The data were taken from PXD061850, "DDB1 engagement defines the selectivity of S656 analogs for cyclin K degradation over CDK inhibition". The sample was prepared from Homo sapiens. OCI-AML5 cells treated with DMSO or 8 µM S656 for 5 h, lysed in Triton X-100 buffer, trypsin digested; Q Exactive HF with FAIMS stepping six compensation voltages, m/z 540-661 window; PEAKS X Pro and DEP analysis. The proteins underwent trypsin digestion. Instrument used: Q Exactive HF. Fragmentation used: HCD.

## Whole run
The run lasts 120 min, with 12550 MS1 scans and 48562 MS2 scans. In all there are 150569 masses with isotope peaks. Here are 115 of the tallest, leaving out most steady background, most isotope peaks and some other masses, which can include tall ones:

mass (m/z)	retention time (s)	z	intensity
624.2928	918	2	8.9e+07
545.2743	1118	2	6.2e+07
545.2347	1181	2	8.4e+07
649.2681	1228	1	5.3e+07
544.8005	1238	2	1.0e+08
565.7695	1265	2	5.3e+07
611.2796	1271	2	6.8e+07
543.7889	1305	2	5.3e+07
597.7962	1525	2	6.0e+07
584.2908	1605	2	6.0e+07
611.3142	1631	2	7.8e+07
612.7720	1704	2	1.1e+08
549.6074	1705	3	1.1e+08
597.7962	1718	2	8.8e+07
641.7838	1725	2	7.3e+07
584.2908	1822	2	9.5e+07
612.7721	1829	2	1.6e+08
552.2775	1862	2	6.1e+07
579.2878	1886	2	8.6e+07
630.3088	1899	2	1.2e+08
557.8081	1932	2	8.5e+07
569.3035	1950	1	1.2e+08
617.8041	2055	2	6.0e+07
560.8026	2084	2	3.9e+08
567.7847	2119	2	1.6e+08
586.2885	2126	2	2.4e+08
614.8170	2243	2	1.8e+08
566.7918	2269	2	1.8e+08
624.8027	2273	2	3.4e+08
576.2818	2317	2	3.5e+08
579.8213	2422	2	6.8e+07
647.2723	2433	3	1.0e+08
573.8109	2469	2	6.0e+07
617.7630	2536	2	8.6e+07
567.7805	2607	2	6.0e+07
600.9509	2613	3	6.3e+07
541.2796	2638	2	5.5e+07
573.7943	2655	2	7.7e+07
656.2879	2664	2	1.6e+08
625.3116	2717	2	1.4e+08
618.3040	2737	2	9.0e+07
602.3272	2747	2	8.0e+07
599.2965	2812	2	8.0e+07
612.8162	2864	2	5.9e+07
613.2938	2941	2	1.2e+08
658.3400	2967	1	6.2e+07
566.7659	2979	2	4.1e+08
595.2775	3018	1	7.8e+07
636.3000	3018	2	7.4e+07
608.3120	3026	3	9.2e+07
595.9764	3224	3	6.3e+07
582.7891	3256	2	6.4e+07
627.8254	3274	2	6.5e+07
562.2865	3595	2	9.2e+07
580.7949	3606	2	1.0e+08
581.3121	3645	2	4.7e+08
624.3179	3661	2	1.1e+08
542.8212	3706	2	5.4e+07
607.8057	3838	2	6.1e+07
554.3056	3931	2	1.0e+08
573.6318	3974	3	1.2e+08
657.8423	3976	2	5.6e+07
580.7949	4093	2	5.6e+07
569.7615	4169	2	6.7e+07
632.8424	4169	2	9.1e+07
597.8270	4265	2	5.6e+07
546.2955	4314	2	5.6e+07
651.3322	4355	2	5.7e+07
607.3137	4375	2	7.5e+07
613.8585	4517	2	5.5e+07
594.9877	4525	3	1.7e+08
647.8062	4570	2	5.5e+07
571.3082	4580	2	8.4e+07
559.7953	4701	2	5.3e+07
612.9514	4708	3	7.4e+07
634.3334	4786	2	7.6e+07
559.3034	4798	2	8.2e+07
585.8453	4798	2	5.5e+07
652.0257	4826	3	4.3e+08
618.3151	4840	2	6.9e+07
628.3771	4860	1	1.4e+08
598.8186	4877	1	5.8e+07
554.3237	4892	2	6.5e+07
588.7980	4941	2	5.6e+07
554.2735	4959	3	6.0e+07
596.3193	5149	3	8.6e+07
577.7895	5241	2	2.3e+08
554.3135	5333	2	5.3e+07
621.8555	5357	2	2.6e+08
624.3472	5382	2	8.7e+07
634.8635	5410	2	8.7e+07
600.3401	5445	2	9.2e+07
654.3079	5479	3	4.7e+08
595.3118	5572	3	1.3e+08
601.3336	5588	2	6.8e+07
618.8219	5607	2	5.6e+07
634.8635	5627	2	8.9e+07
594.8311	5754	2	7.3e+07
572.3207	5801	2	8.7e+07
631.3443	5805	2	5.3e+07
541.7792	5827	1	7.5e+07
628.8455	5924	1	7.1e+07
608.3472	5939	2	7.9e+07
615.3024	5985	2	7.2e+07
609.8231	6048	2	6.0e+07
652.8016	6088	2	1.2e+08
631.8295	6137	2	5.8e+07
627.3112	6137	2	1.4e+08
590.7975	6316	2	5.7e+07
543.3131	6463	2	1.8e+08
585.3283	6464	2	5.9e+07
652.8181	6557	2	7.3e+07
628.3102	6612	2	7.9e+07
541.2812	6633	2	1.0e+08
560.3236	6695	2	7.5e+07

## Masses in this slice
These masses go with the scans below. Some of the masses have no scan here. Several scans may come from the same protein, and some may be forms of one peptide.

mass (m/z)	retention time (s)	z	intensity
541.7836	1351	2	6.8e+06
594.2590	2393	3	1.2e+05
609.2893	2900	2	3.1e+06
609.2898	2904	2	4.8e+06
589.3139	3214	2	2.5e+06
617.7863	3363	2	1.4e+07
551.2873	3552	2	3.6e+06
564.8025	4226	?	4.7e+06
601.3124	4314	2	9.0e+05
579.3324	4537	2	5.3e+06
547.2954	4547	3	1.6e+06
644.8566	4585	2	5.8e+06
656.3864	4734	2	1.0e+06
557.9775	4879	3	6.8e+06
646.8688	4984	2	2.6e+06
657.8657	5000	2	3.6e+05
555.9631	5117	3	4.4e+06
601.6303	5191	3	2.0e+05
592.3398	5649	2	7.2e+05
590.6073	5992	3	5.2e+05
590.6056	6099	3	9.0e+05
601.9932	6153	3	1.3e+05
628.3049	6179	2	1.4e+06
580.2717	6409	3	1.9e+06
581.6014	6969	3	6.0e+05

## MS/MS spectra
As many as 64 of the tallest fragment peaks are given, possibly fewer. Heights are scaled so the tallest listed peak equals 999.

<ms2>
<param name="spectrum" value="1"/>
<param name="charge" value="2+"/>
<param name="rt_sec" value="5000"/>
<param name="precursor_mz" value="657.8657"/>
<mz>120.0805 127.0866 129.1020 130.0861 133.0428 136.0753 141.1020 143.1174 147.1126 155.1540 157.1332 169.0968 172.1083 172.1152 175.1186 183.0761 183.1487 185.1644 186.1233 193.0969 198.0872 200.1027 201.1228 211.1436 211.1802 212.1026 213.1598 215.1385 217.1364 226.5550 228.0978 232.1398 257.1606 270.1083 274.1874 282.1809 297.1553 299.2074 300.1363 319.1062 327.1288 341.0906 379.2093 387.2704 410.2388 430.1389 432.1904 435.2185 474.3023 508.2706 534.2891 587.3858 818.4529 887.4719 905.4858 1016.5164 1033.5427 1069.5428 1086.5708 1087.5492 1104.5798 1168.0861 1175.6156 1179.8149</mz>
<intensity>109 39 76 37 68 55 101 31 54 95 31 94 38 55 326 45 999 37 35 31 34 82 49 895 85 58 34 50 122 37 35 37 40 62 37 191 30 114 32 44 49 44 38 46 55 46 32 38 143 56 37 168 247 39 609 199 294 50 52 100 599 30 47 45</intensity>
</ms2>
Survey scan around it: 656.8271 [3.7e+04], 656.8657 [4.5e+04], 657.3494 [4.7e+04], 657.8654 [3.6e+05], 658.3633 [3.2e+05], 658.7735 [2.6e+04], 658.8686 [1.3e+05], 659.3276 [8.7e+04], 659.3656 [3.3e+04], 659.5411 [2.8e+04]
Fragment matches: 175.12: y1 +R | 274.19: y2 +V | 387.27: y3 +L | 474.30: y4 +S | 587.39: y5 +L | 818.45: y7 +C(cam)A | 905.49: y8 +S | 1033.54: y9 +Q | 1104.58: y10 +A | 1175.62: y11 +A | 211.14: b2 +(+26)-LA | 282.18: b3 +A | 410.24: b4 +Q | 257.16: y2-NH3 | 887.47: y8-H2O | 1016.52: y9-NH3 | 508.27: y9-H2O++ | 1086.57: y10-H2O | 1087.55: y10-NH3 | 183.15: a2 | 172.11: int(AQ-CO) | 185.16: int(LV-CO) | 200.10: int(AQ) | 201.12: int(LS) | 213.16: int(LV) | 319.11: int(SC(cam)A) | 432.19: int(SC(cam)AL) | 133.04: Imm-C(cam)
Putative IDs:
- (+26)-LAAQSC(cam)ALSLVR (confidence 80%)
Source protein: ATP-dependent RNA helicase A (DHX9, Q08211), if the peptide is right

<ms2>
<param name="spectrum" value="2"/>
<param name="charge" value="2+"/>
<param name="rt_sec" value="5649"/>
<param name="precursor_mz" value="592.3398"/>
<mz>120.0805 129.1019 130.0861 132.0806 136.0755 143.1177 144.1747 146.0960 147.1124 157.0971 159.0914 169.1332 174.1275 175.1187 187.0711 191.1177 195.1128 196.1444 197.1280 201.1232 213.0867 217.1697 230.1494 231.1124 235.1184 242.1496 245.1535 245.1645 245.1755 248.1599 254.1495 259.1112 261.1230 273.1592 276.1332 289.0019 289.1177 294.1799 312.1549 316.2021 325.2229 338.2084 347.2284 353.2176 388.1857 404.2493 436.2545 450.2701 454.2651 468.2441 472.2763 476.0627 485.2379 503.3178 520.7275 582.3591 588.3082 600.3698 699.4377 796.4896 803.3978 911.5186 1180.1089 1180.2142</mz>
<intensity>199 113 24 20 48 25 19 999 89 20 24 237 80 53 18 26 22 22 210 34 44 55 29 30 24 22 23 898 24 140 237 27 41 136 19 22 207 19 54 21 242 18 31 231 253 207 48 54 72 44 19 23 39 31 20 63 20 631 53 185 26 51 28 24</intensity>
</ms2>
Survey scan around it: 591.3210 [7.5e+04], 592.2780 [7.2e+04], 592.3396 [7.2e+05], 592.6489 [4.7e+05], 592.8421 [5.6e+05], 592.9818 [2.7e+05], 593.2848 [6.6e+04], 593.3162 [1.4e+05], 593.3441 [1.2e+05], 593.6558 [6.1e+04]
Fragment matches: 147.11: y1 +K | 248.16: y2 +T | 347.23: y3 +V | 404.25: y4 +G | 503.32: y5 +V | 600.37: y6 +P | 699.44: y7 +V | 796.49: y8 +P | 911.52: y9 +D | 273.16: b2 +(+26)-VF | 388.19: b3 +D | 485.24: b4 +P | 129.10: y1-H2O | 130.09: y1-NH3 | 230.15: y2-H2O | 582.36: y6-H2O | 245.16: a2 | 157.10: int(VG) | 169.13: int(PV-CO) | 197.13: int(PV) | 201.12: int(VT) | 213.09: int(DP) | 254.15: int(PVG) | 294.18: int(PVP) | 312.15: int(DPV) | 353.22: int(VPVG) | 450.27: int(PVPVG) | 454.27: int(PVGVT) | 120.08: Imm-F
Putative IDs:
- (+26)-VFDPVPVGVTK (confidence 90%)
Source protein: ATP-dependent RNA helicase A (DHX9, Q08211)

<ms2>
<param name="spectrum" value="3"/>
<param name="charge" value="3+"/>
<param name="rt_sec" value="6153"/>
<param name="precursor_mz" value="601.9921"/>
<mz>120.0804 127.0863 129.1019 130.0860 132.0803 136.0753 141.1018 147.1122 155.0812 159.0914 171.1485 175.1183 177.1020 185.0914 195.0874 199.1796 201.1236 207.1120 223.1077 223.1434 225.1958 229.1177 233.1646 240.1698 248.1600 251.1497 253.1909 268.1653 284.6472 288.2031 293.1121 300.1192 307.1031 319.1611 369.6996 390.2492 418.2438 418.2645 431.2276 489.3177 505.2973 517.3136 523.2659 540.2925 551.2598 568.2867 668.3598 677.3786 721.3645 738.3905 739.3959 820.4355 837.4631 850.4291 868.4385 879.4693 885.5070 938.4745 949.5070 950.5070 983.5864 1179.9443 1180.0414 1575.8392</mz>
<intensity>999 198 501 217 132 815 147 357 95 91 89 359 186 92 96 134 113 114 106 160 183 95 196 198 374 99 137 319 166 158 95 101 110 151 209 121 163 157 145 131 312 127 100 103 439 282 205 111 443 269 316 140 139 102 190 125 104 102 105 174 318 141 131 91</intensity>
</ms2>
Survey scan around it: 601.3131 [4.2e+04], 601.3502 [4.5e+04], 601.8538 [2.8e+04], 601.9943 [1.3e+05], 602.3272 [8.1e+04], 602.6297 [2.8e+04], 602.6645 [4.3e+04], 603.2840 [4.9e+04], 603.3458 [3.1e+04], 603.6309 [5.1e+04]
Fragment matches: 147.11: y1 +K | 248.16: y2 +T | 418.26: y4 +GL | 505.30: y5 +S | 668.36: y6 +Y | 739.40: y7 +A | 868.44: y8 +E | 155.08: b1 +(+26)-Q | 268.17: b2 +L | 431.23: b3 +Y | 568.29: b4 +H | 284.65: b4++ | 738.39: b6 +LG | 369.70: b6++ | 837.46: b7 +V | 129.10: y1-H2O | 130.09: y1-NH3 | 201.12: y4-NH3++ | 850.43: y8-H2O | 551.26: b4-NH3 | 721.36: b6-NH3 | 820.44: b7-NH3 | 127.09: a1 | 240.17: a2 | 540.29: a4 | 229.12: int(VE) | 251.15: int(HL) | 136.08: Imm-Y
Putative IDs:
- (+26)-QLYHLGVVEAYSGLTK (confidence 90%)
Source protein: ATP-dependent RNA helicase A (DHX9, Q08211)

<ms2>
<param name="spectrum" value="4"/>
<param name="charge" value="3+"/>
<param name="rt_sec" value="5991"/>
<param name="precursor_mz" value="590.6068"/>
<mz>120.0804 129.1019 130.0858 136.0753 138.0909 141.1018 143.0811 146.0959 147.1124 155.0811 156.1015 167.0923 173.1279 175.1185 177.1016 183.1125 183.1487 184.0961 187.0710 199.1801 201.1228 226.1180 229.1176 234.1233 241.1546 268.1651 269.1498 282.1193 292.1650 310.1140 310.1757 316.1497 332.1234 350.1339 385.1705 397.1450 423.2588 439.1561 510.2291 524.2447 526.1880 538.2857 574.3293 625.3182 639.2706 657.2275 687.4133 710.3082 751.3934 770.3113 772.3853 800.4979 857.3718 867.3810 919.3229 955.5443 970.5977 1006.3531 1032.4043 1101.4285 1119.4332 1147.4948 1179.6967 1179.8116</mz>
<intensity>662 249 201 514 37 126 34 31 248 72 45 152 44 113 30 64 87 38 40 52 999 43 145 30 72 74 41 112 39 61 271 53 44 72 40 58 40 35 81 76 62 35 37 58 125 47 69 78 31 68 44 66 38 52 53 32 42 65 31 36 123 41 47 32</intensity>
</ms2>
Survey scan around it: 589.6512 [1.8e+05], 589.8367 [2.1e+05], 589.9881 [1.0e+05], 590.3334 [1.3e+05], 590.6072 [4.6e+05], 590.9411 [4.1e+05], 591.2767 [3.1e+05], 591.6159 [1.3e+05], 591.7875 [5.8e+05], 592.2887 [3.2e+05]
Fragment matches: 147.11: y1 +K | 310.18: y2 +Y | 423.26: y3 +I | 538.29: y4 +D | 625.32: y5 +S | 772.39: y6 +F | 1147.49: y9 +DEM | 229.12: b2 +DL | 867.38: b7 | 129.10: y1-H2O | 130.09: y1-NH3 | 292.17: y2-H2O | 201.12: a2 | 282.12: int(SH(cam)) | 310.11: int(H(cam)D) | 316.15: int(SDI) | 332.12: int(FSD-H2O) | 350.13: int(FSD) | 397.15: int(SH(cam)D) | 439.16: int(H(cam)DE) | 510.23: int(ISH(cam)D) | 526.19: int(SH(cam)DE) | 120.08: Imm-F | 136.08: Imm-Y
Putative IDs:
- DLISH(cam)DEMFSDIYK (confidence 70%)
Source protein: Translationally-controlled tumor protein (TPT1, P13693), if the peptide is right

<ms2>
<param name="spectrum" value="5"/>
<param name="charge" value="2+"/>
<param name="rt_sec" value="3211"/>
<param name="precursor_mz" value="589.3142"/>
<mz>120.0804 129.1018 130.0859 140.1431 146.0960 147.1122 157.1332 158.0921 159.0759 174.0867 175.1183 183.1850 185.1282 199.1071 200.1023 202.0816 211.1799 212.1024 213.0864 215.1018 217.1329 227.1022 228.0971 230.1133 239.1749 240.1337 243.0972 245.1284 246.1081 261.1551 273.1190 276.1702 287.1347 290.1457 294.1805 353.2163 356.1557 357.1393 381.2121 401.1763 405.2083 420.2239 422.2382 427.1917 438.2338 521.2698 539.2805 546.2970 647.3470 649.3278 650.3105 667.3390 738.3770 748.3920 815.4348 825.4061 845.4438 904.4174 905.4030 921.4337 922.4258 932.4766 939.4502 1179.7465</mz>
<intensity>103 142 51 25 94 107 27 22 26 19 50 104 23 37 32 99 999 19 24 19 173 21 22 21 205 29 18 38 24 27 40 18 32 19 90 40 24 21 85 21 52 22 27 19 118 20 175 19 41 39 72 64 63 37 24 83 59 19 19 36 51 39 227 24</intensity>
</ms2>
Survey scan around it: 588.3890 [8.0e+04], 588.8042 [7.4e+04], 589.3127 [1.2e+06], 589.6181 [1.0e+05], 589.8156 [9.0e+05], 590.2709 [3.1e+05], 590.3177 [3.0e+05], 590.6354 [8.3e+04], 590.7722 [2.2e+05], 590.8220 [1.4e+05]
Fragment matches: 147.11: y1 +K | 294.18: y2 +F | 381.21: y3 +S | 438.23: y4 +G | 539.28: y5 +T | 667.34: y6 +Q | 738.38: y7 +A | 825.41: y8 +S | 939.45: y9 +N | 239.17: b2 +(+26)-IV | 353.22: b3 +N | 129.10: y1-H2O | 130.09: y1-NH3 | 276.17: y2-H2O | 420.22: y4-H2O | 521.27: y5-H2O | 649.33: y6-H2O | 650.31: y6-NH3 | 921.43: y9-H2O | 922.43: y9-NH3 | 422.24: b4-H2O | 211.18: a2 | 159.08: int(SA) | 174.09: int(NS-CO) | 200.10: int(AQ) | 202.08: int(NS) | 212.10: int(QT-H2O) | 228.10: int(TGS-H2O) | 230.11: int(QT) | 246.11: int(TGS) | 273.12: int(NSA) | 287.13: int(SAQ) | 401.18: int(NSAQ) | 120.08: Imm-F
Putative IDs:
- (+26)-IVNSAQTGSFK (confidence 75%)
Source protein: ATP synthase F(0) complex subunit g, mitochondrial (ATP5MG, O75964), if the peptide is right

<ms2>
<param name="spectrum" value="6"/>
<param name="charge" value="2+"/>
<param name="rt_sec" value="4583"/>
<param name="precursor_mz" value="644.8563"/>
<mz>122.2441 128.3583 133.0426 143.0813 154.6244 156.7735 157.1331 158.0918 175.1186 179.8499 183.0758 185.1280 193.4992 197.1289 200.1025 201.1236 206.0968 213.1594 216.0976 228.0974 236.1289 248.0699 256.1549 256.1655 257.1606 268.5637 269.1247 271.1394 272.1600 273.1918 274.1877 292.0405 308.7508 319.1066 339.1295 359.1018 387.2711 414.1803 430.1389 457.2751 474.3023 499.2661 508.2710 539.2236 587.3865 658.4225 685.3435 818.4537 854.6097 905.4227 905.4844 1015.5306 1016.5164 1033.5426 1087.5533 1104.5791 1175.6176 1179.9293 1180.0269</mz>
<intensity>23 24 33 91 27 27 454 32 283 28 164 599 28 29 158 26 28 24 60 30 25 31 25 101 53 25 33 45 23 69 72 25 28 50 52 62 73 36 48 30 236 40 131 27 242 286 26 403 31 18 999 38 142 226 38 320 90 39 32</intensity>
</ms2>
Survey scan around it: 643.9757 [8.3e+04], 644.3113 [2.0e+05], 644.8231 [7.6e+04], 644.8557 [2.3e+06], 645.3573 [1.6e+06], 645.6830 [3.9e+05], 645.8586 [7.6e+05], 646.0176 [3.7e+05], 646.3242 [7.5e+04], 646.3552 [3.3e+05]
Fragment matches: 175.12: y1 +R | 274.19: y2 +V | 387.27: y3 +L | 474.30: y4 +S | 587.39: y5 +L | 658.42: y6 +A | 818.45: y7 +C(cam) | 905.48: y8 +S | 1033.54: y9 +Q | 1104.58: y10 +A | 1175.62: y11 +A | 185.13: b2 +LA | 256.17: b3 +A | 1015.53: b10 | 158.09: y1-NH3 | 257.16: y2-NH3 | 457.28: y4-NH3 | 1016.52: y9-NH3 | 508.27: y9-H2O++ | 1087.55: y10-NH3 | 157.13: a2 | 143.08: int(AA) | 200.10: int(AQ) | 201.12: int(LS) | 213.16: int(LV) | 216.10: int(QS) | 248.07: int(SC(cam)) | 271.14: int(AAQ) | 272.16: int(ALS) | 319.11: int(SC(cam)A) | 133.04: Imm-C(cam)
Putative IDs:
- LAAQSC(cam)ALSLVR (confidence 99%)
Source protein: ATP-dependent RNA helicase A (DHX9, Q08211)

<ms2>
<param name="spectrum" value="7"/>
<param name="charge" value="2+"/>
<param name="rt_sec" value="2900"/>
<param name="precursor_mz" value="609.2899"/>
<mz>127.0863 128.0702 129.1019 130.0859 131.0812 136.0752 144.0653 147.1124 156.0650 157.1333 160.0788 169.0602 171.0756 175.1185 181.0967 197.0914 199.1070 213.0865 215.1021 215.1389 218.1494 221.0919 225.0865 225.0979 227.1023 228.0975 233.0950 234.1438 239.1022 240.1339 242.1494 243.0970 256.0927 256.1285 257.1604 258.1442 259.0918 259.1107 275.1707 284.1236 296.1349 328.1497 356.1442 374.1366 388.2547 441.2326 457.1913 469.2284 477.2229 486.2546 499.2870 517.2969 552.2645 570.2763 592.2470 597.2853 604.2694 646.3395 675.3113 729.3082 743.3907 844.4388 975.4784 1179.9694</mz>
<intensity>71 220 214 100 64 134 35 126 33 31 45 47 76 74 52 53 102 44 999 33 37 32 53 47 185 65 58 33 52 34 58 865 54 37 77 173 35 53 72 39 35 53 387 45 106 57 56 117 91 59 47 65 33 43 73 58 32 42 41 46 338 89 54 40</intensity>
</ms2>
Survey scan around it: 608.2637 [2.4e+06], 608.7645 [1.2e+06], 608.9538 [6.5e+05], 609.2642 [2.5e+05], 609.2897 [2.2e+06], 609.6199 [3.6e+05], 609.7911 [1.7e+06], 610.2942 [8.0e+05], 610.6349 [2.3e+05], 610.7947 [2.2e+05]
Fragment matches: 147.11: y1 +K | 275.17: y2 +Q | 388.25: y3 +L | 517.30: y4 +E | 646.34: y5 +E | 743.39: y6 +P | 844.44: y7 +T | 975.48: y8 +M | 243.10: b2 +(+26)-SE | 374.14: b3 +M | 129.10: y1-H2O | 130.09: y1-NH3 | 257.16: y2-H2O | 258.14: y2-NH3 | 499.29: y4-H2O | 225.09: b2-H2O | 215.10: a2 | 181.10: int(TP-H2O) | 199.11: int(TP) | 227.10: int(PE) | 233.10: int(MT) | 242.15: int(LQ) | 259.09: int(EE) | 328.15: int(TPE) | 356.14: int(PEE) | 457.19: int(TPEE) | 469.23: int(PEEL) | 597.29: int(PEELQ)
Putative IDs:
- (+26)-SEMTPEELQK (confidence 85%)
Source protein: Small nuclear ribonucleoprotein Sm D2 (SNRPD2, P62316)

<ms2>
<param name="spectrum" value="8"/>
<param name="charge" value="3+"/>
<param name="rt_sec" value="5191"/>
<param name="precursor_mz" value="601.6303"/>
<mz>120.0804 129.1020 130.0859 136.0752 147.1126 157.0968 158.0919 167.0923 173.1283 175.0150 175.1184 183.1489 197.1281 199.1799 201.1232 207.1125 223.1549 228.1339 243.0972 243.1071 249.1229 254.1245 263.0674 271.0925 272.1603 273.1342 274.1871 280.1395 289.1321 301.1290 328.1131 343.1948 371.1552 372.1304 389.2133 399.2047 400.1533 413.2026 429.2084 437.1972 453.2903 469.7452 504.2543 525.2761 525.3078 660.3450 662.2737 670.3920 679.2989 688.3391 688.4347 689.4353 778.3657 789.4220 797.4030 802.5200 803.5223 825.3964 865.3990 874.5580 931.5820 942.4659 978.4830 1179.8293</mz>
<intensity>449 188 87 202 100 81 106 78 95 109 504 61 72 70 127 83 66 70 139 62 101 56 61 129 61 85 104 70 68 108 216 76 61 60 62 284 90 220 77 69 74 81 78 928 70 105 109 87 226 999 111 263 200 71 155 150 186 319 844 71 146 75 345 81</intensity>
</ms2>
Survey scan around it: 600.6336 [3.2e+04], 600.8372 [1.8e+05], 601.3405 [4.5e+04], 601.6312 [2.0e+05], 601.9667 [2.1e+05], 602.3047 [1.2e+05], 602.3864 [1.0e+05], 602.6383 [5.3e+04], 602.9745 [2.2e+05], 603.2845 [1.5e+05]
Fragment matches: 175.12: y1 +R | 437.20: y3 +MM | 679.30: y5 +QN | 778.37: y6 +V | 865.40: y7 +S | 978.48: y8 +I | 525.28: b4 | 688.34: b5 +Y | 825.40: b6 +H | 413.20: b6++ | 469.75: b7++ +I | 158.09: y1-NH3 | 289.13: y2-NH3 | 662.27: y5-NH3 | 280.14: b2-NH3 | 504.25: b8-H2O++ | 660.35: a5 | 797.40: a6 | 173.13: int(IS-CO) | 201.12: int(IS) | 228.13: int(VQ) | 243.11: int(QN) | 273.13: int(YH-CO) | 301.13: int(YH) | 429.21: int(SVQN) | 136.08: Imm-Y
Putative IDs:
- (+26)-NRLDYHISVQNMMR (confidence 85%)
Source protein: ATP synthase peripheral stalk subunit b, mitochondrial (ATP5PB, P24539)

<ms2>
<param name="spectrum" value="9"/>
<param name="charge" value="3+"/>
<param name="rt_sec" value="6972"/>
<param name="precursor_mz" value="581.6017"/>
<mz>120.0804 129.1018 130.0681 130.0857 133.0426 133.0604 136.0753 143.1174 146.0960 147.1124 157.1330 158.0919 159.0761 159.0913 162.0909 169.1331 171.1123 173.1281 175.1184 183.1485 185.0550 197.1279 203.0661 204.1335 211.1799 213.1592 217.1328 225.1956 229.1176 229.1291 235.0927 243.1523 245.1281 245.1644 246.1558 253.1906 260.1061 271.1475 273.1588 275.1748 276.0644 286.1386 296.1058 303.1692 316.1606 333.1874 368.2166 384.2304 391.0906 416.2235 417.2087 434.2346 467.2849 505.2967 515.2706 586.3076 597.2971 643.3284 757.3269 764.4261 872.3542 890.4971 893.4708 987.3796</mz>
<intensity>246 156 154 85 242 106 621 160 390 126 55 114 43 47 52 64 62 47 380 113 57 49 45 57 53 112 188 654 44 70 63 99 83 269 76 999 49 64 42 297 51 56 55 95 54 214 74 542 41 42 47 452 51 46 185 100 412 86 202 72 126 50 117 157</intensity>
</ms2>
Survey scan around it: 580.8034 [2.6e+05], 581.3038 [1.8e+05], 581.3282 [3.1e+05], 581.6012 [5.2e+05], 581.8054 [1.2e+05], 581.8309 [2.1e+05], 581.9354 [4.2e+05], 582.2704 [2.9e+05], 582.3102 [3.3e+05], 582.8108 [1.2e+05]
Fragment matches: 175.12: y1 +R | 246.16: y2 +A | 333.19: y3 +S | 434.23: y4 +T | 597.30: y5 +Y | 757.33: y6 +C(cam) | 872.35: y7 +D | 987.38: y8 +D | 253.19: b2 +(+26)-LL | 384.23: b3 +M | 515.27: b4 +M | 586.31: b5 +A | 643.33: b6 +G | 158.09: y1-NH3 | 229.13: y2-NH3 | 316.16: y3-NH3 | 416.22: y4-H2O | 417.21: y4-NH3 | 225.20: a2 | 143.12: int(GI-CO) | 159.08: int(SA) | 171.11: int(GI) | 229.12: int(ID) | 260.11: int(MAG) | 276.06: int(DC(cam)) | 286.14: int(GID) | 391.09: int(DDC(cam)) | 133.04: Imm-C(cam) | 136.08: Imm-Y
Putative IDs:
- (+26)-LLMMAGIDDC(cam)YTSAR (confidence 90%)
Source protein: Small ribosomal subunit protein uS5 (RPS2, P15880)

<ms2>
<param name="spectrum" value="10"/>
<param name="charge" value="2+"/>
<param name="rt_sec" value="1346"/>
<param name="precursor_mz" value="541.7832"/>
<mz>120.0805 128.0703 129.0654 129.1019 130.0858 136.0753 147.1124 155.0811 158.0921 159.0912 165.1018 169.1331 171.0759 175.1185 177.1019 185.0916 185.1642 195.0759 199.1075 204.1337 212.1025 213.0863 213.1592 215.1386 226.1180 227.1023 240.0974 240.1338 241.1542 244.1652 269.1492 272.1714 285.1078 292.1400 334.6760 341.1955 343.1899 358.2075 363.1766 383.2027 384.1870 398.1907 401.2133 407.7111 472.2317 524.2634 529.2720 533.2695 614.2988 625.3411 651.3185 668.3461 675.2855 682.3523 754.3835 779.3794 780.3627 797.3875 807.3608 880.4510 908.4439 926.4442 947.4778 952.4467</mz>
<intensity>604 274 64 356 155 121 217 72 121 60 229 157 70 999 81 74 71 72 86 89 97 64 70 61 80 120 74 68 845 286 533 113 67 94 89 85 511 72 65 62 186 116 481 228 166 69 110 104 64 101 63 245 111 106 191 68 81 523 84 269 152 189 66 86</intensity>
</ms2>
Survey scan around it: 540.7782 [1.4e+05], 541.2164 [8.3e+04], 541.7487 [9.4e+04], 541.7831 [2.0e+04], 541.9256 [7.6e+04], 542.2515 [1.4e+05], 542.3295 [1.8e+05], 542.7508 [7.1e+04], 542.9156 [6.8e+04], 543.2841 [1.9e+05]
Fragment matches: 175.12: y1 +R | 401.21: y3 +PE | 343.19: y5++ +QR | 407.71: y6++ +E | 472.23: y7++ +E | 269.15: b2 +(+26)-LE | 398.19: b3 +E | 682.35: b5 +QR | 908.44: b7 +PE | 158.09: y1-NH3 | 383.20: y3-H2O | 384.19: y3-NH3 | 668.35: y5-NH3 | 334.68: y5-NH3++ | 797.39: y6-NH3 | 241.15: a2 | 880.45: a7 | 533.27: p-NH3++ | 199.11: int(PE-CO) | 227.10: int(PE)
Putative IDs:
- (+26)-LEEQRPER (confidence 90%)
Source protein: Translationally-controlled tumor protein (TPT1, P13693) (or a close relative)

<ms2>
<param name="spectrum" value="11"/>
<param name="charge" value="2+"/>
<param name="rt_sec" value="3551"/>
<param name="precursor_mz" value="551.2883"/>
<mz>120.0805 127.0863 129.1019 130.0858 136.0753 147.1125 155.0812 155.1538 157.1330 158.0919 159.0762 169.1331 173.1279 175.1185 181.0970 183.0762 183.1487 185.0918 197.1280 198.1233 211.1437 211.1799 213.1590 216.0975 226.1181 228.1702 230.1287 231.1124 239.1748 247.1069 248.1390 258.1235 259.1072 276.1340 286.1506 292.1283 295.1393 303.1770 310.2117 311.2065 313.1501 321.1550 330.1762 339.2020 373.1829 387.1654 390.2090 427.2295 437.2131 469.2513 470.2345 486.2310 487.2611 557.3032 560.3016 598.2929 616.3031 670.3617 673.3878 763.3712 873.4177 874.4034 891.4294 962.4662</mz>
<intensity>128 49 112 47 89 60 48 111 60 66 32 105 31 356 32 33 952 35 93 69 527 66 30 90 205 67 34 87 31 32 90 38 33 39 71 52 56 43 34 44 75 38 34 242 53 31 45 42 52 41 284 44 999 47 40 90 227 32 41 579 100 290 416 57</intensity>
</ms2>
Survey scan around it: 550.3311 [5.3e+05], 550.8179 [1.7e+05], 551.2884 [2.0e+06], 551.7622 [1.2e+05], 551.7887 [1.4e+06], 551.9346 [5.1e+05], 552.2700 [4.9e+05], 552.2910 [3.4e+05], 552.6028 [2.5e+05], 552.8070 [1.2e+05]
Fragment matches: 175.12: y1 +R | 303.18: y2 +Q | 390.21: y3 +S | 487.26: y4 +P | 616.30: y5 +E | 763.37: y6 +F | 891.43: y7 +Q | 962.47: y8 +A | 211.14: b2 +(+26)-LA | 339.20: b3 +Q | 158.09: y1-NH3 | 286.15: y2-NH3 | 373.18: y3-NH3 | 469.25: y4-H2O | 470.23: y4-NH3 | 873.42: y7-H2O | 874.40: y7-NH3 | 437.21: y7-H2O++ | 183.15: a2 | 311.21: a3 | 185.09: int(PS) | 216.10: int(SQ) | 248.14: int(QF-CO) | 276.13: int(QF) | 295.14: int(PSQ-H2O) | 313.15: int(PSQ) | 120.08: Imm-F
Putative IDs:
- (+26)-LAQFEPSQR (confidence 90%)
Source protein: ATP-dependent RNA helicase A (DHX9, Q08211)

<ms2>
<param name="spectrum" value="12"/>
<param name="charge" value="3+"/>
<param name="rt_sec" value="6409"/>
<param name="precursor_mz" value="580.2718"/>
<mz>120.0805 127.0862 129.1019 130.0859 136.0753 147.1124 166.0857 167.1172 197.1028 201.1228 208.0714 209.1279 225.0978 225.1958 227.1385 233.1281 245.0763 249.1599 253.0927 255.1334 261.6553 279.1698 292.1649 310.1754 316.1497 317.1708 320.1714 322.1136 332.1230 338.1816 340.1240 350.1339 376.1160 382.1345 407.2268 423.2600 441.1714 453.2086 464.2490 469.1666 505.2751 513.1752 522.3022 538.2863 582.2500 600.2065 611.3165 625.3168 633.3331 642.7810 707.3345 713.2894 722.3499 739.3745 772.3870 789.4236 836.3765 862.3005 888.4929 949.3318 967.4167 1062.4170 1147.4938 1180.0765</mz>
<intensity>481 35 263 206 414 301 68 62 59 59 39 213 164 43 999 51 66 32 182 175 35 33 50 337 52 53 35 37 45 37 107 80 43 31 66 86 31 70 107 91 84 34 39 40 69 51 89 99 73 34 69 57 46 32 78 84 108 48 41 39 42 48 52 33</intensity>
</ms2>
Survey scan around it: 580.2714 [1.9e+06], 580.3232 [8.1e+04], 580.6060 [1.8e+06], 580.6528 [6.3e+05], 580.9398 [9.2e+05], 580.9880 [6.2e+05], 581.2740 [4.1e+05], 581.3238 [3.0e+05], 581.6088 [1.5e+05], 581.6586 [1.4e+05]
Fragment matches: 147.11: y1 +K | 310.18: y2 +Y | 423.26: y3 +I | 538.29: y4 +D | 625.32: y5 +S | 772.39: y6 +F | 1147.49: y9 +DEM | 642.78: y10++ +H | 255.13: b2 +(+26)-DL | 707.33: b6 | 836.38: b7 +E | 967.42: b8 +M | 129.10: y1-H2O | 130.09: y1-NH3 | 292.16: y2-H2O | 227.14: a2 | 197.10: int(SH-CO) | 201.12: int(IS) | 225.10: int(SH) | 245.08: int(DE) | 253.09: int(HD) | 316.15: int(SDI) | 320.17: int(ISH-H2O) | 322.11: int(SHD-H2O) | 332.12: int(FSD-H2O) | 338.18: int(ISH) | 340.12: int(SHD) | 350.13: int(FSD) | 376.12: int(DEM) | 382.13: int(HDE) | 453.21: int(ISHD) | 469.17: int(SHDE) | 513.18: int(HDEM) | 120.08: Imm-F | 136.08: Imm-Y
Putative IDs:
- (+26)-DLISHDEMFSDIYK (confidence 85%)
Source protein: Translationally-controlled tumor protein (TPT1, P13693)

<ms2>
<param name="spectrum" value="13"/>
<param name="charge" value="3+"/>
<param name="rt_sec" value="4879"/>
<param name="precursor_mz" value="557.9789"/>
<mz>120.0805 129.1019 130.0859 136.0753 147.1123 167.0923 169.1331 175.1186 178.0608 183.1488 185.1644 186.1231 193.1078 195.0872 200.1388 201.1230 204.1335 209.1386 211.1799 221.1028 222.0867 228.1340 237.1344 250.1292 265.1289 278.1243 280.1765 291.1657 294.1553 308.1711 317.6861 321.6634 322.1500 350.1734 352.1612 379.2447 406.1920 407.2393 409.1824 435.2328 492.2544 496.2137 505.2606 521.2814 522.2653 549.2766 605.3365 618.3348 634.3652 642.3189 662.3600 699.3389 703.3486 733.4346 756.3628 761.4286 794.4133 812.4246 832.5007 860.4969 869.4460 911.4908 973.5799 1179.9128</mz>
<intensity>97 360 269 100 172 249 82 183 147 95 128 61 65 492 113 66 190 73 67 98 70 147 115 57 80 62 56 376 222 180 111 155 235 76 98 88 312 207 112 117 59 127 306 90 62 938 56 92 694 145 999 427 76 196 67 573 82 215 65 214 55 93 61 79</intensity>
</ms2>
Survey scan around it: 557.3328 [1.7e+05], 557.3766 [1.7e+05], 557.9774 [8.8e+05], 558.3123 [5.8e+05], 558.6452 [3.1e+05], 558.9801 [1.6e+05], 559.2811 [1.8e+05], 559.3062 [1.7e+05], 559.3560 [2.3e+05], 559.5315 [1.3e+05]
Fragment matches: 147.11: y1 +K | 642.32: y4 +YK(cam)M(ox) | 321.66: y4++ | 699.34: y5 +G | 350.17: y5++ | 812.42: y6 +I | 911.49: y7 +V | 549.28: y9++ +DA | 201.12: b2 +IS | 761.43: b7 | 860.50: b8 +V | 973.58: b9 +I | 129.10: y1-H2O | 130.09: y1-NH3 | 496.21: int(YK(cam)M(ox)) | 120.08: Imm-F | 136.08: Imm-Y
Putative IDs:
- ISVKFDAVIGYK(cam)M(ox)K (confidence 65%)
Source protein: Estradiol 17-beta-dehydrogenase 11 (HSD17B11, Q8NBQ5), if the peptide is right

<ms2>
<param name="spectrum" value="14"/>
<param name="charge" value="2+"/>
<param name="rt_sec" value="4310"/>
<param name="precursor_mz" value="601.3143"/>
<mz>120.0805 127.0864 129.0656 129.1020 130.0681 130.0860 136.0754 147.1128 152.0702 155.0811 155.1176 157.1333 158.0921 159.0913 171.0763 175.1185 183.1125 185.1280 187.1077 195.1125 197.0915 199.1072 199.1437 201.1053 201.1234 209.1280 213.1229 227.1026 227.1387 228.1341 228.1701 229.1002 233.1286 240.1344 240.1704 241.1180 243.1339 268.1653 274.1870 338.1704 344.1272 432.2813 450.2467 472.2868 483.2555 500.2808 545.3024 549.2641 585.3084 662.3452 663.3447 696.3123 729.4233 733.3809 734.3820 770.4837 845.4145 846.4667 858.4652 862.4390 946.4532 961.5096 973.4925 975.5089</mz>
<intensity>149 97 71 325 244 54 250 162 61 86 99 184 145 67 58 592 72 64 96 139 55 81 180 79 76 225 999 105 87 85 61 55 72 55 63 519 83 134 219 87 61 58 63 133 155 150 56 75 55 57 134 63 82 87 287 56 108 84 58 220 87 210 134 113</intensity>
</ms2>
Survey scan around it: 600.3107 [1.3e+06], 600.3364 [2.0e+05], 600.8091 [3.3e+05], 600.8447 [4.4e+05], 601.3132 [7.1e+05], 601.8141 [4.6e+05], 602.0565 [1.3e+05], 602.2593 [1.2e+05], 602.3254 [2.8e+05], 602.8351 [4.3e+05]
Fragment matches: 175.12: y1 +R | 274.19: y2 +V | 500.28: y4 +PE | 663.34: y5 +Y | 734.38: y6 +A | 862.44: y7 +Q | 961.51: y8 +V | 241.12: b2 +(+26)-DV | 158.09: y1-NH3 | 483.26: y4-NH3 | 845.41: y7-NH3 | 213.12: a2 | 199.11: int(PE-CO) | 199.14: int(VV) | 227.10: int(PE) | 228.13: int(VQ) | 136.08: Imm-Y
Putative IDs:
- (+26)-DVVQAYPEVR (confidence 85%)
Source protein: ATP-dependent RNA helicase A (DHX9, Q08211)

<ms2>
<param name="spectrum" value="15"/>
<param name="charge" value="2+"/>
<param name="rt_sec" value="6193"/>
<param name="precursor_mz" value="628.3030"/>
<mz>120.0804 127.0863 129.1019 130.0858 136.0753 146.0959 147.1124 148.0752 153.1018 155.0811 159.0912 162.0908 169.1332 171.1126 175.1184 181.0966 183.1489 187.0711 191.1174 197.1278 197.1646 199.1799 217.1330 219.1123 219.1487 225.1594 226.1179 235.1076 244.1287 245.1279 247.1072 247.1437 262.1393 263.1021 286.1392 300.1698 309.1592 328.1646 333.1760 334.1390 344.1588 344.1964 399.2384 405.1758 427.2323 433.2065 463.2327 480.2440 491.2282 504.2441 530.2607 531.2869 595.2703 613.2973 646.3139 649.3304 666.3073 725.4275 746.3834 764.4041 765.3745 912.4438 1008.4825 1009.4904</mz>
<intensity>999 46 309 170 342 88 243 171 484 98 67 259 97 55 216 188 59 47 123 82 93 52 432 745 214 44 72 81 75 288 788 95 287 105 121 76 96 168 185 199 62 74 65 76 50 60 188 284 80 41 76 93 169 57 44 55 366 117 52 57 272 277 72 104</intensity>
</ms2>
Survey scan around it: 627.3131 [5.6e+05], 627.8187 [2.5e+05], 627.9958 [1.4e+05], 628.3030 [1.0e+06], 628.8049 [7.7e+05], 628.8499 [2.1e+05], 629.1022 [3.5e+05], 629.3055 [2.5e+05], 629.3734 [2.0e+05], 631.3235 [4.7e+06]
Fragment matches: 147.11: y1 +K | 262.14: y2 +D | 333.18: y3 +A | 480.24: y4 +F | 595.27: y5 +D | 666.31: y6 +A | 765.37: y7 +V | 912.44: y8 +F | 1009.49: y9 +P | 247.11: b2 +(+26)-YG | 344.16: b3 +P | 491.23: b4 +F | 129.10: y1-H2O | 130.09: y1-NH3 | 244.13: y2-H2O | 162.09: a1 | 219.11: a2 | 463.23: a4 | 127.09: int(GP-CO) | 155.08: int(GP) | 171.11: int(VA) | 187.07: int(AD) | 217.13: int(PF-CO) | 219.15: int(FV-CO) | 235.11: int(DF-CO) | 245.13: int(PF) | 247.14: int(FV) | 263.10: int(DF) | 286.14: int(VAD) | 334.14: int(ADF) | 344.20: int(PFV) | 405.18: int(ADFA) | 433.21: int(FVAD) | 530.26: int(PFVAD) | 120.08: Imm-F | 136.08: Imm-Y
Putative IDs:
- (+26)-YGPFVADFADK (confidence 90%)
Source protein: ATP synthase peripheral stalk subunit b, mitochondrial (ATP5PB, P24539)

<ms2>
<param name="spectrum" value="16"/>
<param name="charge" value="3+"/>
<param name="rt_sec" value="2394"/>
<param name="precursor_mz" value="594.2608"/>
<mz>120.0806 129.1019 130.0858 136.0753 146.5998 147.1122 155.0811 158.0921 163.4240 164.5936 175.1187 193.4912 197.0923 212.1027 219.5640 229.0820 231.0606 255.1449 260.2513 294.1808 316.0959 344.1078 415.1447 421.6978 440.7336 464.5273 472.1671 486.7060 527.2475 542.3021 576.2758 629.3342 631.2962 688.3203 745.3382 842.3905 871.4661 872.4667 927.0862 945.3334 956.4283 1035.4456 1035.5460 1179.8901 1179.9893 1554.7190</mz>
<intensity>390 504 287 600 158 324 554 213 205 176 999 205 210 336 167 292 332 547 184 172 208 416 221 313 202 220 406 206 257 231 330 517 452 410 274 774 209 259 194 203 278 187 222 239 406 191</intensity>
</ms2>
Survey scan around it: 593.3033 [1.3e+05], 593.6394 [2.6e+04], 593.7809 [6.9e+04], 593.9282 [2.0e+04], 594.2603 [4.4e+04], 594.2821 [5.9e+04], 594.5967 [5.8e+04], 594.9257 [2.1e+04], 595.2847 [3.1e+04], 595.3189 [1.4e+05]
Fragment matches: 175.12: y1 +R | 631.30: y6 | 688.32: y7 +G | 745.34: y8 +G | 842.39: y9 +P | 421.70: y9++ | 956.43: y11 +GG | 527.25: y12++ +P | 229.08: b2 +(ac)-AD | 344.11: b3 +D | 415.14: b4 +A | 472.17: b5 +G | 158.09: y1-NH3 | 212.10: int(GGP)
Putative IDs:
- (ac)-ADDAGAAGGPGGPGGPGMGNR (confidence 99%)
Source protein: Small ribosomal subunit protein uS5 (RPS2, P15880)

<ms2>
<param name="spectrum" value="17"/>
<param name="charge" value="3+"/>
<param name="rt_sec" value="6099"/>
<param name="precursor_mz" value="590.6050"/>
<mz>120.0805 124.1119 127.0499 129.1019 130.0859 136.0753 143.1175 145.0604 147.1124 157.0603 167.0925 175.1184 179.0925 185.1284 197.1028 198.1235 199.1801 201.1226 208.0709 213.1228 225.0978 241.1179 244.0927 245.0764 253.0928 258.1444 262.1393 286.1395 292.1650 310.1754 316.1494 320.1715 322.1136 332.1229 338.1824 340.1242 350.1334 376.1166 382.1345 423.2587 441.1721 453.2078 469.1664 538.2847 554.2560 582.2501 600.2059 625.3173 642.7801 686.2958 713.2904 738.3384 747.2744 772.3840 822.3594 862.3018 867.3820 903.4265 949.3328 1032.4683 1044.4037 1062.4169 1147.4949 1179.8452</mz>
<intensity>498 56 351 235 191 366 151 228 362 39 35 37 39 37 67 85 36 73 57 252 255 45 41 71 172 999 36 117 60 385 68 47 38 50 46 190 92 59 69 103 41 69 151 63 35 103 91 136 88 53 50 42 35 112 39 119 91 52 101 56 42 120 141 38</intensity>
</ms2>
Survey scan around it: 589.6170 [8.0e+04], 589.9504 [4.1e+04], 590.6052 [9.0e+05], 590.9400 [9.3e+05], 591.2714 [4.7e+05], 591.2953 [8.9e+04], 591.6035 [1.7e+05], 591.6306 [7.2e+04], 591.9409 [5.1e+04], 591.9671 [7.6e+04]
Against scan 12, the neutral mass is about 31.00 Da heavier. Shared peaks include scan 12's y1, y2, y3, y4, y5, y6, y9 and y10++. Shifted by that mass: that scan's b2 to 286.14, b6 to 738.34, b7 to 867.38.
Fragment matches: 147.11: y1 +K | 310.18: y2 +Y | 423.26: y3 +I | 538.28: y4 +D | 625.32: y5 +S | 772.38: y6 +F | 903.43: y7 +M | 1032.47: y8 +E | 1147.49: y9 +D | 642.78: y10++ +H | 686.30: y11++ +S | 286.14: b2 +(cam)-DL | 738.34: b6 | 867.38: b7 +E | 129.10: y1-H2O | 130.09: y1-NH3 | 292.17: y2-H2O | 145.06: a1 | 258.14: a2 | 197.10: int(SH-CO) | 201.12: int(IS) | 225.10: int(SH) | 245.08: int(DE) | 253.09: int(HD) | 316.15: int(SDI) | 320.17: int(ISH-H2O) | 322.11: int(SHD-H2O) | 332.12: int(FSD-H2O) | 338.18: int(ISH) | 340.12: int(SHD) | 350.13: int(FSD) | 376.12: int(DEM) | 382.13: int(HDE) | 453.21: int(ISHD) | 469.17: int(SHDE) | 120.08: Imm-F | 136.08: Imm-Y
Putative IDs:
- (cam)-DLISHDEMFSDIYK (confidence 70%)
Source protein: Translationally-controlled tumor protein (TPT1, P13693), if the peptide is right

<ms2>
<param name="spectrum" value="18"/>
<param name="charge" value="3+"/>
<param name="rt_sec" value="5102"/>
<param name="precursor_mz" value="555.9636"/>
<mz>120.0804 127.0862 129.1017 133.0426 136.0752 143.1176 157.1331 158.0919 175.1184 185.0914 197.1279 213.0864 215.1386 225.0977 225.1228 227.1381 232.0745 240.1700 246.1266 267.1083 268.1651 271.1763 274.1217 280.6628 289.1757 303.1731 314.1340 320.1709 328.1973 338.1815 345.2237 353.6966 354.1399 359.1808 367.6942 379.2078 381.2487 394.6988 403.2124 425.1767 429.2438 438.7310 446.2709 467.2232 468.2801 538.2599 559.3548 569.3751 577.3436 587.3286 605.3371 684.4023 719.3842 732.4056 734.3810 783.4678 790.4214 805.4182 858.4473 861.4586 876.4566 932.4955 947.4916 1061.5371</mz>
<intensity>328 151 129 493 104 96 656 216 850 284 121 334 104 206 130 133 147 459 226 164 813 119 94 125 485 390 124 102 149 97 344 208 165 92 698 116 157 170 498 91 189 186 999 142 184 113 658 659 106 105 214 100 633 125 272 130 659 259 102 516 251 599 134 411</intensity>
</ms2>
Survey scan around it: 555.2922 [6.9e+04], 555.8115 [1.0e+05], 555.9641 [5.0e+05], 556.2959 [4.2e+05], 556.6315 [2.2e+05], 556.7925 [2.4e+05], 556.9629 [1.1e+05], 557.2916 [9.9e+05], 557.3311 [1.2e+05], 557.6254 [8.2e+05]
Fragment matches: 175.12: y1 +R | 345.22: y3 +GL | 446.27: y4 +T | 559.35: y5 +I | 719.38: y6 +C(cam) | 790.42: y7 +A | 861.46: y8 +A | 932.50: y9 +A | 1061.54: y10 +E | 268.17: b2 +(+26)-LQ | 381.25: b3 +I | 468.28: b4 +S | 605.34: b5 +H | 303.17: b5++ | 734.38: b6 +E | 367.69: b6++ | 805.42: b7 +A | 403.21: b7++ | 876.46: b8 +A | 438.73: b8++ | 947.49: b9 +A | 158.09: y1-NH3 | 271.18: y2-NH3 | 328.20: y3-NH3 | 429.24: y4-NH3 | 587.33: b5-H2O | 359.18: b6-NH3++ | 394.70: b7-NH3++ | 858.45: b8-H2O | 240.17: a2 | 577.34: a5 | 197.13: int(IT-H2O) | 215.14: int(IT) | 225.10: int(SH) | 232.07: int(AC(cam)) | 246.13: int(C(cam)I-CO) | 267.11: int(HE) | 274.12: int(C(cam)I) | 320.17: int(ISH-H2O) | 338.18: int(ISH) | 354.14: int(SHE) | 425.18: int(SHEA) | 467.22: int(ISHE) | 133.04: Imm-C(cam)
Putative IDs:
- (+26)-LQISHEAAAC(cam)ITGLR (confidence 90%)
Source protein: ATP-dependent RNA helicase A (DHX9, Q08211)

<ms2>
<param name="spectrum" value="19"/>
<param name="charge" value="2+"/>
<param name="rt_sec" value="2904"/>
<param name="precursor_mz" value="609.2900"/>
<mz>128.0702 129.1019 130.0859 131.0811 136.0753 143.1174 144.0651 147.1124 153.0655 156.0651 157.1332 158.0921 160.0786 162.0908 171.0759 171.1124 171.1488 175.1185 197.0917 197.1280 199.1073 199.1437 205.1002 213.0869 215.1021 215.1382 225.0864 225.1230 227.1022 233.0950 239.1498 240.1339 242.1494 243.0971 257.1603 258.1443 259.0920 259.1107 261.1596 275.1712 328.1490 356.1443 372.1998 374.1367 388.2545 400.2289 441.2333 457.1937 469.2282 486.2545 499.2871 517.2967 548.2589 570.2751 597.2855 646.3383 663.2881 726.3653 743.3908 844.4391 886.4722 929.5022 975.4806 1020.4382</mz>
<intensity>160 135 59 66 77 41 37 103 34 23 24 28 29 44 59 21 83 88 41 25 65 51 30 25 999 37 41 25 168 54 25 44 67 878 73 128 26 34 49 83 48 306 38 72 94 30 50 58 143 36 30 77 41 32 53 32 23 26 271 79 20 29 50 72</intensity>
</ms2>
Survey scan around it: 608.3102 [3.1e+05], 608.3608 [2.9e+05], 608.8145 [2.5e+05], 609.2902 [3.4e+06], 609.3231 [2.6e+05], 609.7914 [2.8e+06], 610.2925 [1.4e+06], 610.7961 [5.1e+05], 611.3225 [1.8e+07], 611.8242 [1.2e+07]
Same precursor as scan 7 and at about the same time. Shared peaks include that scan's y1, y2, y3, y4, y5, y6, y7 and y8.
Fragment matches: 147.11: y1 +K | 275.17: y2 +Q | 388.25: y3 +L | 517.30: y4 +E | 646.34: y5 +E | 743.39: y6 +P | 372.20: y6++ | 844.44: y7 +T | 975.48: y8 +M | 243.10: b2 +(+26)-SE | 374.14: b3 +M | 129.10: y1-H2O | 130.09: y1-NH3 | 257.16: y2-H2O | 258.14: y2-NH3 | 499.29: y4-H2O | 726.37: y6-NH3 | 225.09: b2-H2O | 215.10: a2 | 171.11: int(TP-CO) | 199.11: int(TP) | 205.10: int(MT-CO) | 227.10: int(PE) | 233.10: int(MT) | 242.15: int(LQ) | 259.09: int(EE) | 328.15: int(TPE) | 356.14: int(PEE) | 457.19: int(TPEE) | 469.23: int(PEEL) | 597.29: int(PEELQ)
Putative IDs:
- (+26)-SEMTPEELQK (confidence 85%)
Source protein: Small nuclear ribonucleoprotein Sm D2 (SNRPD2, P62316)

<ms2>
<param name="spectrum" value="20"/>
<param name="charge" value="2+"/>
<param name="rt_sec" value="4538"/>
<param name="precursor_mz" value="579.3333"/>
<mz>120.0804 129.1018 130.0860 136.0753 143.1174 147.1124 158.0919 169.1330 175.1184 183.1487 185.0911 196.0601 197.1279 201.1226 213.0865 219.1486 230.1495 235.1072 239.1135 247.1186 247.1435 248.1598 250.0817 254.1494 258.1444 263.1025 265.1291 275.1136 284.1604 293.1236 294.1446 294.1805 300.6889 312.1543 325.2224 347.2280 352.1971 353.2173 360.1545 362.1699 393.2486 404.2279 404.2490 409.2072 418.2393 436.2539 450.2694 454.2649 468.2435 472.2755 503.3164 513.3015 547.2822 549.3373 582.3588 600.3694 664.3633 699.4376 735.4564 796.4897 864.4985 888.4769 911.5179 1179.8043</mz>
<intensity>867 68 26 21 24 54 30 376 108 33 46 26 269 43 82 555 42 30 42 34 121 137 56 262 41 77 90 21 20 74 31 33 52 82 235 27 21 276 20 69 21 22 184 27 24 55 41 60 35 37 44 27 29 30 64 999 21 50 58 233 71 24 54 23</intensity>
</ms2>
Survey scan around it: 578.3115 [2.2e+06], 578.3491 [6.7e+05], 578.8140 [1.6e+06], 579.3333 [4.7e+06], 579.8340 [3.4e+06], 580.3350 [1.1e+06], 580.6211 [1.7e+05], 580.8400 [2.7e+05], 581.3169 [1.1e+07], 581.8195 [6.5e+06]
Against scan 2, the neutral mass is about 26.01 Da lighter. The peaks in common include that scan's y2, y3, y4, y5, y6, y7, y8 and y9. Shifted by that mass: that scan's b2 to 247.14, b3 to 362.17.
Fragment matches: 147.11: y1 +K | 248.16: y2 +T | 347.23: y3 +V | 404.25: y4 +G | 503.32: y5 +V | 600.37: y6 +P | 300.69: y6++ | 699.44: y7 +V | 796.49: y8 +P | 911.52: y9 +D | 247.14: b2 +VF | 362.17: b3 +D | 129.10: y1-H2O | 130.09: y1-NH3 | 230.15: y2-H2O | 582.36: y6-H2O | 219.15: a2 | 169.13: int(PV-CO) | 185.09: int(DP-CO) | 197.13: int(PV) | 201.12: int(VT) | 213.09: int(DP) | 235.11: int(FD-CO) | 254.15: int(PVG) | 258.14: int(GVT) | 263.10: int(FD) | 294.18: int(PVP) | 312.15: int(DPV) | 353.22: int(VPVG) | 360.15: int(FDP) | 393.25: int(PVPV) | 409.21: int(DPVP) | 450.27: int(PVPVG) | 454.26: int(PVGVT) | 549.34: int(PVPVGV) | 120.08: Imm-F
Putative IDs:
- VFDPVPVGVTK (confidence 99%)
Source protein: ATP-dependent RNA helicase A (DHX9, Q08211)

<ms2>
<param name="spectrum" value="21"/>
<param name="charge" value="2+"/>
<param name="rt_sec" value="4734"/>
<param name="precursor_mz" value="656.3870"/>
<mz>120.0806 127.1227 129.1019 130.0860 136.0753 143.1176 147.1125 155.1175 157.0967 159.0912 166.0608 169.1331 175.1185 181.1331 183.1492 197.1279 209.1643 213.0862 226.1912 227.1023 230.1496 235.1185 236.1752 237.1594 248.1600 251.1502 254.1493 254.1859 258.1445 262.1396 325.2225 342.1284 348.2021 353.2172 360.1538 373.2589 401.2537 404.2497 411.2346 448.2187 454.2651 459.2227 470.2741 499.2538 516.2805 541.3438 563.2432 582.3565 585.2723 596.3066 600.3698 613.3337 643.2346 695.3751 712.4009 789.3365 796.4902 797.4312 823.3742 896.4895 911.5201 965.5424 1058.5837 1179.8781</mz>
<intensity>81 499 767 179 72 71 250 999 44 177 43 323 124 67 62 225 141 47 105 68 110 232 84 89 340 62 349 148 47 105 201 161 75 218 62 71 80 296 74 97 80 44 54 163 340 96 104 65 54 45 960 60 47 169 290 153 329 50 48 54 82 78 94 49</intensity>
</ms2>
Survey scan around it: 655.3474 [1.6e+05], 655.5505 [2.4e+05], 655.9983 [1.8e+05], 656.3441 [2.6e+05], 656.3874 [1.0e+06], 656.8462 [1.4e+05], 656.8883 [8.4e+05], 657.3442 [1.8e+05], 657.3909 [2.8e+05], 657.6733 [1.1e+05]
Relative to scan 2, the neutral mass is about 128.09 Da heavier. Recurring here: that scan's y1, y2, y4, y6, y8 and y9. Shifted by that mass: scan 2's b2 to 401.25 (b3 here), b3 to 516.28 (b4 here), b4 to 613.33 (b5 here).
Fragment matches: 147.11: y1 +K | 248.16: y2 +T | 404.25: y4 +GV | 600.37: y6 +PV | 796.49: y8 +PV | 911.52: y9 +D | 1058.58: y10 +F | 155.12: b1 +(+26)-K | 254.19: b2 +V | 401.25: b3 +F | 516.28: b4 +D | 613.33: b5 +P | 712.40: b6 +V | 965.54: b9 +PVG | 129.10: y1-H2O | 130.09: y1-NH3 | 230.15: y2-H2O | 582.36: y6-H2O | 236.18: b2-H2O | 237.16: b2-NH3 | 499.25: b4-NH3 | 596.31: b5-NH3 | 695.38: b6-NH3 | 127.12: a1 | 226.19: a2 | 373.26: a3 | 157.10: int(VG) | 169.13: int(PV-CO) | 197.13: int(PV) | 213.09: int(DP) | 254.15: int(PVG) | 258.14: int(GVT) | 353.22: int(VPVG) | 360.15: int(FDP) | 454.27: int(PVGVT) | 459.22: int(VFDP) | 120.08: Imm-F
Putative IDs:
- (+26)-KVFDPVPVGVTK (confidence 90%)
Source protein: ATP-dependent RNA helicase A (DHX9, Q08211)

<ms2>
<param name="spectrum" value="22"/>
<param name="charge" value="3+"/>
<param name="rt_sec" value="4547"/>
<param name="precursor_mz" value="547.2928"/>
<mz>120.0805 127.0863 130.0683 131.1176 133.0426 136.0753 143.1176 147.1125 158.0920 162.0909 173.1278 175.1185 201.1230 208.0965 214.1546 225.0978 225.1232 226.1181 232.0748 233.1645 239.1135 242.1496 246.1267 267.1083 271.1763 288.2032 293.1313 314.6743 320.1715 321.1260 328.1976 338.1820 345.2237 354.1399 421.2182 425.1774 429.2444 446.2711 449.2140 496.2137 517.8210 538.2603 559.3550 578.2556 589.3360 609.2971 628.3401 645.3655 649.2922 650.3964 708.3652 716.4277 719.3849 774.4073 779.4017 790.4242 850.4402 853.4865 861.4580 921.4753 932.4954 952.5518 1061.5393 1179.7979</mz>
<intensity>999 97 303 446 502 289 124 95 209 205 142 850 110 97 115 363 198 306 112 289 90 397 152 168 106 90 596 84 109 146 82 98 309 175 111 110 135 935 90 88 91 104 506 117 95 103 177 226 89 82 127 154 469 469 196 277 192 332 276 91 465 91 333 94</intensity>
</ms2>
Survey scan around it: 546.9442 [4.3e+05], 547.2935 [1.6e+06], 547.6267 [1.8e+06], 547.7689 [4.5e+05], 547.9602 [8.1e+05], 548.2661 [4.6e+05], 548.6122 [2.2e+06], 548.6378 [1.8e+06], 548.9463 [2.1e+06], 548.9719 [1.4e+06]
Compared with scan 18, this peptide measures about 26.01 Da lighter. The peaks in common include scan 18's y3, y4, y5, y6, y7, y8, y9 and y10. Shifted by that mass: scan 18's b2 to 242.15, b6 to 708.37, b7 to 779.40, b8 to 850.44, b9 to 921.48.
Fragment matches: 175.12: y1 +R | 288.20: y2 +L | 345.22: y3 +G | 446.27: y4 +T | 559.36: y5 +I | 719.38: y6 +C(cam) | 790.42: y7 +A | 861.46: y8 +A | 932.50: y9 +A | 1061.54: y10 +E | 242.15: b2 +LQ | 708.37: b6 | 779.40: b7 +A | 850.44: b8 +A | 921.48: b9 +A | 158.09: y1-NH3 | 271.18: y2-NH3 | 328.20: y3-NH3 | 429.24: y4-NH3 | 225.12: b2-NH3 | 214.15: a2 | 173.13: int(IS-CO) | 201.12: int(IS) | 225.10: int(SH) | 232.07: int(AC(cam)) | 239.11: int(HE-CO) | 267.11: int(HE) | 320.17: int(ISH-H2O) | 338.18: int(ISH) | 354.14: int(SHE) | 425.18: int(SHEA) | 133.04: Imm-C(cam)
Putative IDs:
- LQISHEAAAC(cam)ITGLR (confidence 99%)
Source protein: ATP-dependent RNA helicase A (DHX9, Q08211)

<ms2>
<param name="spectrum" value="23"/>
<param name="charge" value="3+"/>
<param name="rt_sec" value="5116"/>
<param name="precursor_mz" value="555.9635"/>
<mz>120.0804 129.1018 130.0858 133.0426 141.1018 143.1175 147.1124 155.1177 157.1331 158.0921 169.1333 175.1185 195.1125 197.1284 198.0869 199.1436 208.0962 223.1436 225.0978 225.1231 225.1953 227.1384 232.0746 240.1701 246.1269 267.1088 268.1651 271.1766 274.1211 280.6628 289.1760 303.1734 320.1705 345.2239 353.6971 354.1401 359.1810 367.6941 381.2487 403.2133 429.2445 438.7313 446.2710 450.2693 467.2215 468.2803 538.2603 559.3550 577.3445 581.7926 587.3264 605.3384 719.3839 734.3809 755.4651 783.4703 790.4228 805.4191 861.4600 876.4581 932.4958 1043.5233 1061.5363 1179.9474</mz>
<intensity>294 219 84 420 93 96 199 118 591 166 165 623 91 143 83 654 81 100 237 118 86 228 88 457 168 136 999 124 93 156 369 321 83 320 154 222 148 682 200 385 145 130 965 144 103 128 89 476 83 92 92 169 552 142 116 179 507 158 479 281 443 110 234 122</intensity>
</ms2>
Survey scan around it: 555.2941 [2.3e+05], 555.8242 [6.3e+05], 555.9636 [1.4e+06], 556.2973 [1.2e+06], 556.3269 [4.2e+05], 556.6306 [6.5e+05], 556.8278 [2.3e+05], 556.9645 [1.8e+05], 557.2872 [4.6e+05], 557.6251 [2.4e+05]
Same precursor as scan 18 and at about the same time. Shared peaks include scan 18's y3, y4, y5, y6, y7, y8, y9 and y10.
Fragment matches: 175.12: y1 +R | 345.22: y3 +GL | 446.27: y4 +T | 559.36: y5 +I | 719.38: y6 +C(cam) | 790.42: y7 +A | 861.46: y8 +A | 932.50: y9 +A | 1061.54: y10 +E | 268.17: b2 +(+26)-LQ | 381.25: b3 +I | 468.28: b4 +S | 605.34: b5 +H | 303.17: b5++ | 734.38: b6 +E | 367.69: b6++ | 805.42: b7 +A | 403.21: b7++ | 876.46: b8 +A | 438.73: b8++ | 158.09: y1-NH3 | 271.18: y2-NH3 | 429.24: y4-NH3 | 1043.52: y10-H2O | 450.27: b4-H2O | 587.33: b5-H2O | 359.18: b6-NH3++ | 240.17: a2 | 577.34: a5 | 225.10: int(SH) | 232.07: int(AC(cam)) | 246.13: int(C(cam)I-CO) | 267.11: int(HE) | 274.12: int(C(cam)I) | 354.14: int(SHE) | 467.22: int(ISHE) | 133.04: Imm-C(cam)
Putative IDs:
- (+26)-LQISHEAAAC(cam)ITGLR (confidence 90%)
Source protein: ATP-dependent RNA helicase A (DHX9, Q08211)

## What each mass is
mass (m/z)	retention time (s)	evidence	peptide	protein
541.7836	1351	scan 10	(+26)-LEEQRPER	TPT1 (or a close relative)
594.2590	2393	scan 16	(ac)-ADDAGAAGGPGGPGGPGMGNR	RPS2
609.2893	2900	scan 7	(+26)-SEMTPEELQK	SNRPD2
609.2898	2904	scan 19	(+26)-SEMTPEELQK	SNRPD2
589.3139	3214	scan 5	(+26)-IVNSAQTGSFK (uncertain)	ATP5MG, if the peptide is right
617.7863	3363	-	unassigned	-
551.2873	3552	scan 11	(+26)-LAQFEPSQR	DHX9
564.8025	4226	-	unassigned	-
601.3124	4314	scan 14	(+26)-DVVQAYPEVR	DHX9
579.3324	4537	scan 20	VFDPVPVGVTK	DHX9
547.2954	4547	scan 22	LQISHEAAAC(cam)ITGLR	DHX9
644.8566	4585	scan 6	LAAQSC(cam)ALSLVR	DHX9
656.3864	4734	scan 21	(+26)-KVFDPVPVGVTK	DHX9
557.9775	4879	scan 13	ISVKFDAVIGYK(cam)M(ox)K (uncertain)	HSD17B11, if the peptide is right
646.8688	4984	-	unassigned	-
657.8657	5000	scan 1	(+26)-LAAQSC(cam)ALSLVR (uncertain)	DHX9, if the peptide is right
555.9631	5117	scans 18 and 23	(+26)-LQISHEAAAC(cam)ITGLR	DHX9
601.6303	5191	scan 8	(+26)-NRLDYHISVQNMMR	ATP5PB
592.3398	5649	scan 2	(+26)-VFDPVPVGVTK	DHX9
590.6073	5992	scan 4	DLISH(cam)DEMFSDIYK (uncertain)	TPT1, if the peptide is right
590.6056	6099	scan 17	(cam)-DLISHDEMFSDIYK (uncertain)	TPT1, if the peptide is right
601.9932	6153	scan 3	(+26)-QLYHLGVVEAYSGLTK	DHX9
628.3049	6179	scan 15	(+26)-YGPFVADFADK	ATP5PB
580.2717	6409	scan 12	(+26)-DLISHDEMFSDIYK	TPT1
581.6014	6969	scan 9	(+26)-LLMMAGIDDC(cam)YTSAR	RPS2

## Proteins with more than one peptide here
- Scans 2, 3, 6, 11, 14, 18, 20, 21, 22 and 23: 7 peptides of ATP-dependent RNA helicase A (DHX9, Q08211). These scans cover residues 237-264, 315-323, 529-538, 697-708 and 1090-1104 of its 1270 residues. Scan 1 may belong here too.
- Scans 8 and 15: 2 peptides of ATP synthase peripheral stalk subunit b, mitochondrial (ATP5PB, P24539). These scans cover residues 116-126 and 195-208 of its 256 residues.
- Scans 9 and 16: 2 peptides of Small ribosomal subunit protein uS5 (RPS2, P15880). These scans cover residues 2-22 and 213-227 of its 293 residues.
- Scans 10 and 12: 2 peptides of Translationally-controlled tumor protein (TPT1, P13693). These scans cover residues 6-19 and 103-110 of its 172 residues. 1 of the peptides could also come from a close relative. Scans 4 and 17 may belong here too.